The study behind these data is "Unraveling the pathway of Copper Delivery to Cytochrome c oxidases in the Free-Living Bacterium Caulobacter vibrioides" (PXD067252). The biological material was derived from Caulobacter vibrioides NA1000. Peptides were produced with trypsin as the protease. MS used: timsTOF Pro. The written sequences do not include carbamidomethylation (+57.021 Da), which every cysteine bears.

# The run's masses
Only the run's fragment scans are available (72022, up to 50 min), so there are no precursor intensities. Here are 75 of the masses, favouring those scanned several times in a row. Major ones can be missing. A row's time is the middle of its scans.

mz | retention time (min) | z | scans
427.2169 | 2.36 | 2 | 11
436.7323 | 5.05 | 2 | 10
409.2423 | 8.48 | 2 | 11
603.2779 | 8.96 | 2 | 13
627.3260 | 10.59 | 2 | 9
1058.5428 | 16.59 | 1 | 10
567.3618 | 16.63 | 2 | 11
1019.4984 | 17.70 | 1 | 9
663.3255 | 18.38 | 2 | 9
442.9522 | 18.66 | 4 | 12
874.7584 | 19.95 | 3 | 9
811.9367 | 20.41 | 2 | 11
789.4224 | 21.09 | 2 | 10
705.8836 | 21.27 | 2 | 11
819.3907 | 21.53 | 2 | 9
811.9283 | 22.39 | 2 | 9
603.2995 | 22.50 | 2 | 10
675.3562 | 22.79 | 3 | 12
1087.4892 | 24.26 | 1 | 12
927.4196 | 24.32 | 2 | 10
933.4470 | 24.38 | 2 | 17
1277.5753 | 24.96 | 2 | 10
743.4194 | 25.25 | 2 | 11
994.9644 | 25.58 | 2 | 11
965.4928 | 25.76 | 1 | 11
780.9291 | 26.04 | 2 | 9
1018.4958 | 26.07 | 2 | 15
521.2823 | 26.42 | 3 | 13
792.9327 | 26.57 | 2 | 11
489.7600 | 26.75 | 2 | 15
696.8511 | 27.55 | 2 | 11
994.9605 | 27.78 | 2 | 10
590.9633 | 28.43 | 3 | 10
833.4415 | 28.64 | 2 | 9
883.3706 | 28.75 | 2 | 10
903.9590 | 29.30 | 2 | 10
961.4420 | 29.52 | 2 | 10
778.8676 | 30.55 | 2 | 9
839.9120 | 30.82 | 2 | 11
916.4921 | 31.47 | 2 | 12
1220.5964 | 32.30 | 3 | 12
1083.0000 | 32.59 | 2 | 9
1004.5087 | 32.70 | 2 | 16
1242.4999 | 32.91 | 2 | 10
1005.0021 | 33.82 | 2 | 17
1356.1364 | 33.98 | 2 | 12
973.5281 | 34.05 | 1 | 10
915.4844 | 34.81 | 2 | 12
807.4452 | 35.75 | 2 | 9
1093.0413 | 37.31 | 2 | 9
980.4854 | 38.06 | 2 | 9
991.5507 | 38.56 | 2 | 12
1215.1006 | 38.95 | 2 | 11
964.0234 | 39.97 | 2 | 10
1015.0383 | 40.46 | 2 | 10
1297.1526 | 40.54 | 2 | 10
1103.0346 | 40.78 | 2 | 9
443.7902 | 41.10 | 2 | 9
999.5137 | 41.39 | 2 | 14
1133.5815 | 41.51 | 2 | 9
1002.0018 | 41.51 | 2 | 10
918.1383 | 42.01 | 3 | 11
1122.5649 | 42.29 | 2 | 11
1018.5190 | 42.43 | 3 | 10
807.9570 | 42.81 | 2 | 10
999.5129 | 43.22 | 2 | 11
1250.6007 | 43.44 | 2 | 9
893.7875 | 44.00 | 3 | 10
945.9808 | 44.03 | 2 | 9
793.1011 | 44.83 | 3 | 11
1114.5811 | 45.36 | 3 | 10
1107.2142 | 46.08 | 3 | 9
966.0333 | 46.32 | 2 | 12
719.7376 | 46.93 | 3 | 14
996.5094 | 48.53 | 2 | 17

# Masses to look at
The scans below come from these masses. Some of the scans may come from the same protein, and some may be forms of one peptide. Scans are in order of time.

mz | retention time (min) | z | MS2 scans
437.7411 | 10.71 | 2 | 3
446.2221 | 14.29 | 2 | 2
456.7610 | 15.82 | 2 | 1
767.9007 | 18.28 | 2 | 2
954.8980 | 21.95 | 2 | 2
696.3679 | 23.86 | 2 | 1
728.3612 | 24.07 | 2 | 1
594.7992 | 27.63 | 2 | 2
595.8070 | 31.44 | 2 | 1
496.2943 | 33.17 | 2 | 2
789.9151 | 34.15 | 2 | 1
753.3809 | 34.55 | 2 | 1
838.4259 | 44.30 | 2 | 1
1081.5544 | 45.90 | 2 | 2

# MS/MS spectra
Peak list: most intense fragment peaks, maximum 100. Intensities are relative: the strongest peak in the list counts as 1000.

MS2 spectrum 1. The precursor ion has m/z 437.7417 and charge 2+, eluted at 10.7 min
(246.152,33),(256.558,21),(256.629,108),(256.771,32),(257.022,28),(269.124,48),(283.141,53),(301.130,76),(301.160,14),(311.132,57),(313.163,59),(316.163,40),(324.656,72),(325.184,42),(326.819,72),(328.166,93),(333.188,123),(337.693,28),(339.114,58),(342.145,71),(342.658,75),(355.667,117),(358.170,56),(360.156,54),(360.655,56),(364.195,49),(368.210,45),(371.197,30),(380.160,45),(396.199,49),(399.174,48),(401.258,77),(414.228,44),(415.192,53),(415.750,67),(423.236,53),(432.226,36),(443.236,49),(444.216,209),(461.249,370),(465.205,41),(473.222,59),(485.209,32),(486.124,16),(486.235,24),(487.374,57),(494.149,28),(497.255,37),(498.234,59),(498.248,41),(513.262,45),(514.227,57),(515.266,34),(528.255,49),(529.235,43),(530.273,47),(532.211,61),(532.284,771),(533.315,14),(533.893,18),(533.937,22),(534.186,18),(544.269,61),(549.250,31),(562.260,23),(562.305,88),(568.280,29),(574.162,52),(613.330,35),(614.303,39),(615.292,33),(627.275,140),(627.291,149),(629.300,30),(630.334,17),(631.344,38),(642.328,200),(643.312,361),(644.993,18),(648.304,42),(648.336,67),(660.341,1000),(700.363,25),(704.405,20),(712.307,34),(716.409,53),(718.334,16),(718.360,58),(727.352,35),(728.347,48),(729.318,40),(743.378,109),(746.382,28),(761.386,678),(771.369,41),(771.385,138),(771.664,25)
What each peak is: y2 (246.152), y3 (333.188), y4 (461.249), y5 (532.284), y6 (660.341), y7 (761.386), b4 (414.228), b7 (700.363), y3-NH3 (316.163), y4-H2O (443.236), y4-NH3 (444.216), y5-NH3 (515.266), y6-H2O (642.328), y6-NH3 (643.312), y7-H2O (743.378), b3-H2O (325.184), internal AQSA (358.170), internal QAQS (415.192)
Rank 1: LTQAQSAR (high, 99%)

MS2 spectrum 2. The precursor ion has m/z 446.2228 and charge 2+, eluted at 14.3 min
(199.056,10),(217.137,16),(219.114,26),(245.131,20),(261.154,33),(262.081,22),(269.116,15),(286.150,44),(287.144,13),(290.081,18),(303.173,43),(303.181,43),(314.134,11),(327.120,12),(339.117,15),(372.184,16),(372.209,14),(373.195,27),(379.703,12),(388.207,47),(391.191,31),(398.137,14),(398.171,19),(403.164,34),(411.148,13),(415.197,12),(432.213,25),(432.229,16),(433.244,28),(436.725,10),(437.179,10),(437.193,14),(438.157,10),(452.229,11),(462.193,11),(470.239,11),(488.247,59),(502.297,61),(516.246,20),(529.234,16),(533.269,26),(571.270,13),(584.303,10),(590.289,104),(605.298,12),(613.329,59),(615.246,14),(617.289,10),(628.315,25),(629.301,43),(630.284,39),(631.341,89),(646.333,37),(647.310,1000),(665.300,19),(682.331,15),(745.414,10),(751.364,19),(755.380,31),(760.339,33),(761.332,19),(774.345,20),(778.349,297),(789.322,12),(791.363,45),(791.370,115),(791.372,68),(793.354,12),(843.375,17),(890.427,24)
What each peak is: y2 (303.181), y3 (432.213), y4 (533.269), y5 (590.289), y6 (647.310), y7 (778.349), b2 (245.131), y2-NH3 (286.150), y3-NH3 (415.197), y4-NH3 (516.246), y6-H2O (629.301), y6-NH3 (630.284), y7-H2O (760.339), y7-NH3 (761.332), a2 (217.137)
Rank 1: LMGGTEQR (high, 99%)

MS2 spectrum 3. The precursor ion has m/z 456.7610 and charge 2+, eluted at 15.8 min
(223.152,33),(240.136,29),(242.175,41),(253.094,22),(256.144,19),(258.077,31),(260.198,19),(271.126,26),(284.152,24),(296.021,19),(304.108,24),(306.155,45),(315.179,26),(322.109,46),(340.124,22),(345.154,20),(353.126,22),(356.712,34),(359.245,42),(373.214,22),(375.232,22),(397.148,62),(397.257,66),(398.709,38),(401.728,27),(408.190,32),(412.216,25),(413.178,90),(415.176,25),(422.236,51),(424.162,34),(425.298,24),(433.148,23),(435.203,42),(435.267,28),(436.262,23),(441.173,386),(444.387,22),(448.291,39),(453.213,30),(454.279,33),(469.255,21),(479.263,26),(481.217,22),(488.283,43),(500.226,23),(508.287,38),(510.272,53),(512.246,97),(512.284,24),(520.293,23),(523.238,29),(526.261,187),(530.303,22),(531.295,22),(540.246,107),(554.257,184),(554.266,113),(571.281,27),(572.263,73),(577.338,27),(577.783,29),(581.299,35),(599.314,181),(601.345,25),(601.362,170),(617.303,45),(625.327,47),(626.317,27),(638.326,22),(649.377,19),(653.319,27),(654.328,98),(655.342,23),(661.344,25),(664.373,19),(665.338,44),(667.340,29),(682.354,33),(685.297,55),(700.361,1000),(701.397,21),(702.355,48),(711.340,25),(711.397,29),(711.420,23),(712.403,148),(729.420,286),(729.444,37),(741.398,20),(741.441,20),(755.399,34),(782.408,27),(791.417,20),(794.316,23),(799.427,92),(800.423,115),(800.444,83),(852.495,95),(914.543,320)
What each peak is: y2 (260.198), y3 (397.257), y4 (512.284), y5 (599.314), y6 (700.361), y7 (799.427), b6 (653.319), y5-H2O (581.299), y6-H2O (682.354), y7-NH3 (782.408), a6 (625.327), internal SDH (340.124), internal TSDH (441.173)
Rank 1: LVTSDHIK (high, 99%)

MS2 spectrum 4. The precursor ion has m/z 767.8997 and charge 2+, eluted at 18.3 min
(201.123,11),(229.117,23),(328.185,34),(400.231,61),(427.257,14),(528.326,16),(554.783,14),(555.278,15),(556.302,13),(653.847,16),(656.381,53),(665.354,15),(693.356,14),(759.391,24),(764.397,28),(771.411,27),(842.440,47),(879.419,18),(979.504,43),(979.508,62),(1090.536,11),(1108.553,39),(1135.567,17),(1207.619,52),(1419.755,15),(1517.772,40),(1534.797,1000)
What each peak is: y3 (400.231), y4 (528.326), y5 (656.381), y6 (771.411), y7 (842.440), y8 (979.508), y9 (1108.553), y9^2 (554.783), y10 (1207.619), y11^2 (653.847), y12 (1419.755), b2 (229.117), b3 (328.185), b4 (427.257), b5 (556.302), b6 (693.356), b7 (764.397), b8 (879.419), b10 (1135.567), y9-H2O (1090.536), a2 (201.123), precursor-NH3^2 (759.391), precursor (1534.797)
Rank 1: DLVVEHADQKPQR (high, 99%)

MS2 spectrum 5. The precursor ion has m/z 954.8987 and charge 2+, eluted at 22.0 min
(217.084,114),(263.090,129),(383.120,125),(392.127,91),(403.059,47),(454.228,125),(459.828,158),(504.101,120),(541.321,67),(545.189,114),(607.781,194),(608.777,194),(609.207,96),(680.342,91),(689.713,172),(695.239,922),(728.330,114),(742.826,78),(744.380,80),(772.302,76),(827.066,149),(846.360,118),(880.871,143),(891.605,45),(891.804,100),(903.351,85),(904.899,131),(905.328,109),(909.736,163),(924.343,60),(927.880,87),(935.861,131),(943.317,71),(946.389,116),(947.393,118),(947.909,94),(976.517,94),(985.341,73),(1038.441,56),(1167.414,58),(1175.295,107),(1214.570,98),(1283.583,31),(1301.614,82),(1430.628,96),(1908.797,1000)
What each peak is: y2 (263.090), y3 (392.127), y6 (695.239), b11 (1214.570), b11^2 (607.781), b12 (1301.614), b13 (1430.628), y8-H2O (905.328), b12-H2O (1283.583), precursor-NH3^2 (946.389), precursor (1908.797)
Rank 1: AARLESDNEDLSESEED (fairly high, 90%)

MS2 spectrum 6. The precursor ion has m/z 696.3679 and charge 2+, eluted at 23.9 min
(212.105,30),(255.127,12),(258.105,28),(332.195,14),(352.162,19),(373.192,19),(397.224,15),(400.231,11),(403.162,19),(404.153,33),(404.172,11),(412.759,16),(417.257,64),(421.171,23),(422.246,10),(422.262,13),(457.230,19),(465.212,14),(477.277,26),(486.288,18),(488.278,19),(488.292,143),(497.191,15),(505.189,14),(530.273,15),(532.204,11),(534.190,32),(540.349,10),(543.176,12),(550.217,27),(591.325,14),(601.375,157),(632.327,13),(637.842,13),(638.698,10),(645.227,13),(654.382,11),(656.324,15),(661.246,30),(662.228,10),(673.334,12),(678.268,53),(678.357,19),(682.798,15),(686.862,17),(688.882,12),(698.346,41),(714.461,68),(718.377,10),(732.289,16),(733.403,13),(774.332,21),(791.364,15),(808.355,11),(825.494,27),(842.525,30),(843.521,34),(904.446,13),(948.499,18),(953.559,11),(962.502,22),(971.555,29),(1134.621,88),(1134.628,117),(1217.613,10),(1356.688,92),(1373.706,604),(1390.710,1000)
What each peak is: y3 (417.257), y4 (488.292), y5 (601.375), y6 (714.461), y7 (842.525), y8 (971.555), y8^2 (486.288), y9 (1134.628), y10^2 (632.327), b2 (258.105), b3 (421.171), b4 (550.217), b5 (678.268), b6 (791.364), b7 (904.446), b10 (1217.613), y3-NH3 (400.231), y7-NH3 (825.494), y8-H2O (953.559), y8-H2O^2 (477.277), b3-H2O (403.162), b3-NH3 (404.153), b4-H2O (532.204), b5-NH3 (661.246), b6-NH3 (774.332)
Rank 1: QEYEQLIAKNR (high, 99%)

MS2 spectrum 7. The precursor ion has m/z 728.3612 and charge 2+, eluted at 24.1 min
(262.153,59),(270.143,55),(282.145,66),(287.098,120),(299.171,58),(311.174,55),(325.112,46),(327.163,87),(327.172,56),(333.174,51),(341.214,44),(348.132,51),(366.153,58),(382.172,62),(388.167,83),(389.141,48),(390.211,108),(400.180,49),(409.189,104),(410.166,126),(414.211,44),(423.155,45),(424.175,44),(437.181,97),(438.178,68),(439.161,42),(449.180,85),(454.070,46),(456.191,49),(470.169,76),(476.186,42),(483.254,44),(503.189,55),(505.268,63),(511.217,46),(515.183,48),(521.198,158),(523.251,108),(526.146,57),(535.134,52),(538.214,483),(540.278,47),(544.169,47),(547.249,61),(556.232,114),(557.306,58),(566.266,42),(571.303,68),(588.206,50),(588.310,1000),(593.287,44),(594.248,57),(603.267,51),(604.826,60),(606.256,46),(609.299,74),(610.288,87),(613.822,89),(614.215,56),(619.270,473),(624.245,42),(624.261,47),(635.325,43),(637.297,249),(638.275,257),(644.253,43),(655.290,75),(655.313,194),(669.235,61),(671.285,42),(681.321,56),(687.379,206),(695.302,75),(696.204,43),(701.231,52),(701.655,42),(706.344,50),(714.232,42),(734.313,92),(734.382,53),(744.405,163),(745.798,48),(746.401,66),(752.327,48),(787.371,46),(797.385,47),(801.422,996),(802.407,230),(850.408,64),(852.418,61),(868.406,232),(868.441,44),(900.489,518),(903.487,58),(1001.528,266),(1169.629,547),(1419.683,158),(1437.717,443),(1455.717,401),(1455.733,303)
What each peak is: y2 (262.153), y4 (390.211), y6 (588.310), y7 (687.379), y8 (744.405), y9 (801.422), y10 (900.489), y11 (1001.528), y13 (1169.629), y14^2 (613.822), b3 (287.098), b6 (556.232), b7 (655.313), b10 (868.406), y14-H2O^2 (604.826), b5-H2O (437.181), b7-H2O (637.297), b7-NH3 (638.275), b8-NH3 (695.302), b9-NH3 (752.327), b10-H2O (850.408), precursor (1455.717), internal PAT (270.143), internal GGVP (311.174), internal PATVGG (483.254)
Rank 1: DNGPATVGGVPTGASR (high, 99%)

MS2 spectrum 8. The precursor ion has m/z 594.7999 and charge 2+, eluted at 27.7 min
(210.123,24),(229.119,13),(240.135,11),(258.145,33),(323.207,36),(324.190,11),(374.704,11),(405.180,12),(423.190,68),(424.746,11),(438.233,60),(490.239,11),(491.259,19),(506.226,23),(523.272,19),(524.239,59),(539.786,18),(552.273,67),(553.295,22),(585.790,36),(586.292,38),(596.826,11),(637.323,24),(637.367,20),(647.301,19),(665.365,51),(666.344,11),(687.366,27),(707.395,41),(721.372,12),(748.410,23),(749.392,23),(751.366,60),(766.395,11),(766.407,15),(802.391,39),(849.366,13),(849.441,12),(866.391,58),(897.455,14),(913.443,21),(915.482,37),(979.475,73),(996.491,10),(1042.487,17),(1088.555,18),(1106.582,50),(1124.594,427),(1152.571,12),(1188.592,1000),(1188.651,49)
What each peak is: nothing assigned
Rank 1: none found

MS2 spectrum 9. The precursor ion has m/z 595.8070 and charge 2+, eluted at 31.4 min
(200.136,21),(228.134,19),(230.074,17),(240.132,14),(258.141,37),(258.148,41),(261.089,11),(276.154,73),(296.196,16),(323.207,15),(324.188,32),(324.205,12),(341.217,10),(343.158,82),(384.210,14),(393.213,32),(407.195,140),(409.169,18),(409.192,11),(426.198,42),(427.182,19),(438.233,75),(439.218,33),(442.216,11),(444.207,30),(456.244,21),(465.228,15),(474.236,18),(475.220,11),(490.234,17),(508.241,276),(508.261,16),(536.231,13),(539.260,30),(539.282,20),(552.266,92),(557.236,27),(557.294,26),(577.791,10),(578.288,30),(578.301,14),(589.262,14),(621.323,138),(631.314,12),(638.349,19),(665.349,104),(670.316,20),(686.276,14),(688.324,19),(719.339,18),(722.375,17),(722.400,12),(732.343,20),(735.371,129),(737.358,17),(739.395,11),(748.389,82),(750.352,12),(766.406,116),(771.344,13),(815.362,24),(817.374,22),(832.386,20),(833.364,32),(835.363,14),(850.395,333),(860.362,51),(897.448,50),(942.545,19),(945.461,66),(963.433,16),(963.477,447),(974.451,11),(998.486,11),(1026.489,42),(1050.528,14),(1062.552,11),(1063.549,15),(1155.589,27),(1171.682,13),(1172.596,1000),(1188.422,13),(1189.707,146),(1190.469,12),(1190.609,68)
What each peak is: y2 (276.154), y3 (407.195), y4 (508.241), y5 (621.323), y6 (735.371), y7 (850.395), y8 (963.477), y9 (1062.552), b2 (228.134), b3 (341.217), b4 (456.244), y4-H2O (490.234), y7-H2O (832.386), y7-NH3 (833.364), y8-H2O (945.461), b3-H2O (323.207), b3-NH3 (324.188), b4-H2O (438.233), b4-NH3 (439.218), b7-H2O (766.406), b8-H2O (897.448), b9-H2O (1026.489), a2 (200.136), precursor (1190.609), internal DN (230.074), internal ME (261.089), internal LDN (343.158), internal DNLT (444.207), internal LTME (475.220)
Rank 1: QVLDNLTMEK (high, 99%)

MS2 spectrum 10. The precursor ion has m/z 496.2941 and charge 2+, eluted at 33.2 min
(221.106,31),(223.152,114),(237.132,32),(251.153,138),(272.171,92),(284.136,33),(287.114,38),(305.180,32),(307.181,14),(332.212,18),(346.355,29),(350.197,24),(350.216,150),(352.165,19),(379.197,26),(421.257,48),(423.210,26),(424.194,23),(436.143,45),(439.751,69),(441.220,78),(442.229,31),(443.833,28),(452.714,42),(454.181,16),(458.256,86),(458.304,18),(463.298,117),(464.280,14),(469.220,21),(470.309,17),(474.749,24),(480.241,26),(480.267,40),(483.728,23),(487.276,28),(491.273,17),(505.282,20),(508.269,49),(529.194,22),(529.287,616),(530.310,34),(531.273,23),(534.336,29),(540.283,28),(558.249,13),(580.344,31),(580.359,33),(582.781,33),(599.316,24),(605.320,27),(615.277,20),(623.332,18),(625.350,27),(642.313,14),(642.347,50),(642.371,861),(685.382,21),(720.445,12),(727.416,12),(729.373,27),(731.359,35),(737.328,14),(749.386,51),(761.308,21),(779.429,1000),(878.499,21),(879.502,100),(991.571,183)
What each peak is: y2 (272.171), y3 (458.256), y4 (529.287), y5 (642.371), y6 (779.429), y7 (878.499), y7^2 (439.751), b3 (350.216), b4 (463.298), b5 (534.336), y3-NH3 (441.220), y5-NH3 (625.350), b3-H2O (332.212), b4-H2O^2 (223.152), internal VH (237.132), internal VHLA (421.257), internal HLAW (508.269)
Rank 1: IVHLAWPR (high, 99%)

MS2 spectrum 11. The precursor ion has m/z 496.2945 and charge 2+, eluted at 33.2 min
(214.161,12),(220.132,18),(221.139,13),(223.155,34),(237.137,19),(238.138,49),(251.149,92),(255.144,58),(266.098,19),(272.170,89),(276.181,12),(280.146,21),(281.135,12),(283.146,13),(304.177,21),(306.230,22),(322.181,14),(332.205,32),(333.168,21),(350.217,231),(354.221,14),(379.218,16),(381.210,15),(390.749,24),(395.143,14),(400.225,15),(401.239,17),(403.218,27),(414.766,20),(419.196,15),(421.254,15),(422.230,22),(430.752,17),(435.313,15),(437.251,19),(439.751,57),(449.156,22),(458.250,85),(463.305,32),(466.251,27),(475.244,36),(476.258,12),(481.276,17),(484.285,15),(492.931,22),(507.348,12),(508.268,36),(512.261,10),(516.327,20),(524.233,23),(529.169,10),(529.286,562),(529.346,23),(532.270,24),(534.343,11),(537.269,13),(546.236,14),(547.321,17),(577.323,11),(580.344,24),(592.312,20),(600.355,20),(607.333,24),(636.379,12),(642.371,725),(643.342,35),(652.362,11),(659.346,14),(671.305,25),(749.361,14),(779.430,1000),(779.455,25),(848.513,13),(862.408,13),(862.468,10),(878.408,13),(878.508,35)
The same precursor as scan 10 and at about the same time. The peaks in common include scan 10's b5, y2, y3, y4, y5, y6, y7 and y7^2.
What each peak is: y2 (272.170), y3 (458.250), y4 (529.286), y5 (642.371), y6 (779.430), y7 (878.508), y7^2 (439.751), b3 (350.217), b4 (463.305), b5 (534.343), y2-NH3 (255.144), y4-NH3 (512.261), b3-H2O (332.205), b5-H2O (516.327), internal HL-CO (223.155), internal HL (251.149), internal VHLA (421.254), internal HLAW (508.268)
Rank 1: IVHLAWPR (high, 99%)

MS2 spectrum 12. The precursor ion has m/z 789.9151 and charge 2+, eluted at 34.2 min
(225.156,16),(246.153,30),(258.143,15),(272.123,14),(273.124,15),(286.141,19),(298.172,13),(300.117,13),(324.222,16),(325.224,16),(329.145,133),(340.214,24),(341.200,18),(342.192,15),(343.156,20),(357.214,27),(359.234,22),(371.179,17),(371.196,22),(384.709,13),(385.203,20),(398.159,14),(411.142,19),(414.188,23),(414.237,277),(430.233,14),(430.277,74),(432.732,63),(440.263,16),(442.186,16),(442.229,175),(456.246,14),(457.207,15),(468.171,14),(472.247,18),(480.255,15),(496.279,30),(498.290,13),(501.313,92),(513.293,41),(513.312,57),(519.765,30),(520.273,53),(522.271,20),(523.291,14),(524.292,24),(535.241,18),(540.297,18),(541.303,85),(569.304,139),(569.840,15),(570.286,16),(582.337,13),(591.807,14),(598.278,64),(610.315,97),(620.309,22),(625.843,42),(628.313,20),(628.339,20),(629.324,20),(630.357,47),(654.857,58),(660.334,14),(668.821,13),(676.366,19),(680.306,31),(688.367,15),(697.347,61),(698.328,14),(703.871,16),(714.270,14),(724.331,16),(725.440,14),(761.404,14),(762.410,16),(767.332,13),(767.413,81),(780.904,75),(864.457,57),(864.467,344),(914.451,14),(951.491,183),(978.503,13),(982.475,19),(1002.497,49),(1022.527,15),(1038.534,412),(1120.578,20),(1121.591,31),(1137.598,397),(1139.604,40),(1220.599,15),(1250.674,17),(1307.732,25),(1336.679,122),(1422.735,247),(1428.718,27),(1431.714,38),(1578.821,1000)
What each peak is: nothing assigned
Rank 1: unidentified

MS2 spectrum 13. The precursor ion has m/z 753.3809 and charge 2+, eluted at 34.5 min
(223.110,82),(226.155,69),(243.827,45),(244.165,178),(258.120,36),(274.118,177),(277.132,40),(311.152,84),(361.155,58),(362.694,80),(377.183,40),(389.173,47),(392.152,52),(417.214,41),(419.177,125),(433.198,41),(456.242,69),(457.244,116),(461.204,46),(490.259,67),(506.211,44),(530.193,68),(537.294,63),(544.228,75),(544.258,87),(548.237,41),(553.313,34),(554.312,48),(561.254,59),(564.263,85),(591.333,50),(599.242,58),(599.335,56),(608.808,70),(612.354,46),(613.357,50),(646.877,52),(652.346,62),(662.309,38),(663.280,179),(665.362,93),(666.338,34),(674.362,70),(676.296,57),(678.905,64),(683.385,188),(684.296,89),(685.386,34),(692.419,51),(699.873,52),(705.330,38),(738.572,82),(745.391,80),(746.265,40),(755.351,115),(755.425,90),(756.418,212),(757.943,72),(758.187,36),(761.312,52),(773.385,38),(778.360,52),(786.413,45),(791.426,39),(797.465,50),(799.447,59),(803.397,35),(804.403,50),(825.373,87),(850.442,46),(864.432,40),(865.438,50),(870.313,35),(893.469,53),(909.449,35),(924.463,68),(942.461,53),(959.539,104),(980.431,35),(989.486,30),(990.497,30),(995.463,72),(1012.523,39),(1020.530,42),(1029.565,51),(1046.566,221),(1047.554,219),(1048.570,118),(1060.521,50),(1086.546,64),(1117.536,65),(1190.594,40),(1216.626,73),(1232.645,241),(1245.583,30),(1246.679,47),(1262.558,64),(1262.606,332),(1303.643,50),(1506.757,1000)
What each peak is: y2 (244.165), y4 (456.242), y5 (612.354), y6 (683.385), y8 (959.539), y9 (1046.566), y10 (1232.645), y11^2 (652.346), b3 (274.118), b11 (1262.606), y2-H2O (226.155), y6-H2O (665.362), b11-NH3 (1245.583)
Rank 1: AMAWSYLARPDPK (high, 99%)

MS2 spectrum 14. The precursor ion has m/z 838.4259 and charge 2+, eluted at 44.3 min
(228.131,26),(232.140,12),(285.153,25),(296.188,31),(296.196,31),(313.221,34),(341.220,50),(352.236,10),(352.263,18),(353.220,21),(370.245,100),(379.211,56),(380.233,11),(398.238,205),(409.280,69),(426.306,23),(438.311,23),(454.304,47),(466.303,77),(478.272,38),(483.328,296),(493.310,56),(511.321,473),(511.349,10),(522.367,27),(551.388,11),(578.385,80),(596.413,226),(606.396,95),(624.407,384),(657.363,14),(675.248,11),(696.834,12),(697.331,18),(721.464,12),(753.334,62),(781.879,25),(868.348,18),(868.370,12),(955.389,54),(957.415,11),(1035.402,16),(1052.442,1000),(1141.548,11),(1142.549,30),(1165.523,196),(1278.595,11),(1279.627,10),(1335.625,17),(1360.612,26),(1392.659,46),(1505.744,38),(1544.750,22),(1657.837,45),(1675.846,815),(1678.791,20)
What each peak is: y2 (232.140), y3 (379.211), y4 (478.272), y6 (753.334), y7 (868.370), y8 (955.389), y9 (1052.442), y10 (1165.523), y11 (1278.595), y12 (1335.625), y13 (1392.659), y13^2 (696.834), y14 (1505.744), y15^2 (781.879), b4 (341.220), b5 (398.238), b6 (511.321), b7 (624.407), b8 (721.464), y9-NH3 (1035.402), y15-H2O (1544.750), b5-H2O (380.233), b6-H2O (493.310), b7-H2O (606.396), b13-H2O (1279.627), a4 (313.221), a5 (370.245), a6 (483.328), a7 (596.413), precursor (1675.846), internal GLG (228.131), internal GLGG (285.153), y13^2 isotope (697.331)
Rank 1: IGLGGLLPSDCDVFGR (high, 99%)

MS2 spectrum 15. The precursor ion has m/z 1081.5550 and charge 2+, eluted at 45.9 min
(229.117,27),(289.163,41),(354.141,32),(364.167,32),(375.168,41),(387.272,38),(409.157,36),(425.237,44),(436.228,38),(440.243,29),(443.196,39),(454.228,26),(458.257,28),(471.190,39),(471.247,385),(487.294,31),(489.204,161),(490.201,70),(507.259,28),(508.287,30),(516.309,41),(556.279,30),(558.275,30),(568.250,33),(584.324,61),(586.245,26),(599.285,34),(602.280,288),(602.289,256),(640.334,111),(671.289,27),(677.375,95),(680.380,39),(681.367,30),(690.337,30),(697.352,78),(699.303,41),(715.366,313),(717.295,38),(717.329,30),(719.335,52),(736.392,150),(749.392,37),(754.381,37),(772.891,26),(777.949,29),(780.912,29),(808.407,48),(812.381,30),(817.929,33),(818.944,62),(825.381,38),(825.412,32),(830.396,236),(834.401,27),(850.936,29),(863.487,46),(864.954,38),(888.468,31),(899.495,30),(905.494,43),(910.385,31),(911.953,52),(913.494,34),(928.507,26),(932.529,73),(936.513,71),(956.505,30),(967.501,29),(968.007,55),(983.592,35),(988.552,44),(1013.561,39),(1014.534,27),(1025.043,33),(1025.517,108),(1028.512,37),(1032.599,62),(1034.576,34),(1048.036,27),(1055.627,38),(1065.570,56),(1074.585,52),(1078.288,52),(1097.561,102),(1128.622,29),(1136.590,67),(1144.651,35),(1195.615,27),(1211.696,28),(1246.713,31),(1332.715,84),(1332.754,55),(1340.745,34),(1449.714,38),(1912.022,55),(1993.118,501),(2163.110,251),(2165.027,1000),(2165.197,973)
What each peak is: y3 (387.272), y4 (516.309), y6 (736.392), y8 (936.513), y9 (1065.570), y10 (1136.590), y12 (1332.715), y14^2 (780.912), y17^2 (967.501), b2 (229.117), b4 (471.247), b5 (602.289), b6 (715.366), b7 (830.396), b10 (1097.561), b6-H2O (697.352), b7-H2O (812.381), internal LDPV (425.237), internal EMLD (489.204), y17^2 isotope (968.007)
Rank 1: DLIEMLDPVAESLGYEIVR (high, 99%)

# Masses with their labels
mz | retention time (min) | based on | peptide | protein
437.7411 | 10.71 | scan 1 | LTQAQSAR | mtgA
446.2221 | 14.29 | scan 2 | LMGGTEQR | rimP
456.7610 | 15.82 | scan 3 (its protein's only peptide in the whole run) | LVTSDHIK | SN-glycerol-3-phosphate transport ATP-binding protein (A0A0H3C8C3) (rests on one peptide)
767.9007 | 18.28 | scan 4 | DLVVEHADQKPQR | Hot dog superfamily thioesterase (A0A0H3C3E4)
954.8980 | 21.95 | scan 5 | AARLESDNEDLSESEED | rimP
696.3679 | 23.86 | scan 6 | QEYEQLIAKNR | KRT9 of Homo sapiens (or a close relative), a contaminant
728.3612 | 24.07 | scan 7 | DNGPATVGGVPTGASR | TonB-dependent receptor (A0A0H3CCQ2)
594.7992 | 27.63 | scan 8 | unassigned | -
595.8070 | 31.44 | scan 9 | QVLDNLTMEK | KRT9 of Homo sapiens (or a close relative), a contaminant
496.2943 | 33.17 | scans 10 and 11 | IVHLAWPR | Hot dog superfamily thioesterase (A0A0H3C3E4)
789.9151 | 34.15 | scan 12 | unassigned | -
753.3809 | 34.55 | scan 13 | AMAWSYLARPDPK | MmcQ/YjbR family DNA-binding protein (A0A0H3CBJ8)
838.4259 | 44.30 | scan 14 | IGLGGLLPSDCDVFGR | Hot dog superfamily thioesterase (A0A0H3C3E4)
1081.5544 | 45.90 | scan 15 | DLIEMLDPVAESLGYEIVR | rimP

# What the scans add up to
- Scans 2, 5 and 15: 3 peptides of Ribosome maturation factor RimP (rimP, B8GX01). These scans cover residues 10-28, 31-38 and 175-191 of its 191 residues.
- Scans 4, 10, 11 and 14: 3 peptides of Hot dog superfamily thioesterase (CCNA_00361, A0A0H3C3E4). These scans cover residues 176-191, 214-226 and 236-243 of its 315 residues.
- Scans 6 and 9: 2 peptides of Keratin, type I cytoskeletal 9 (KRT9, P35527, Homo sapiens), a common contaminant. These scans cover residues 262-271 and 328-338 of its 623 residues.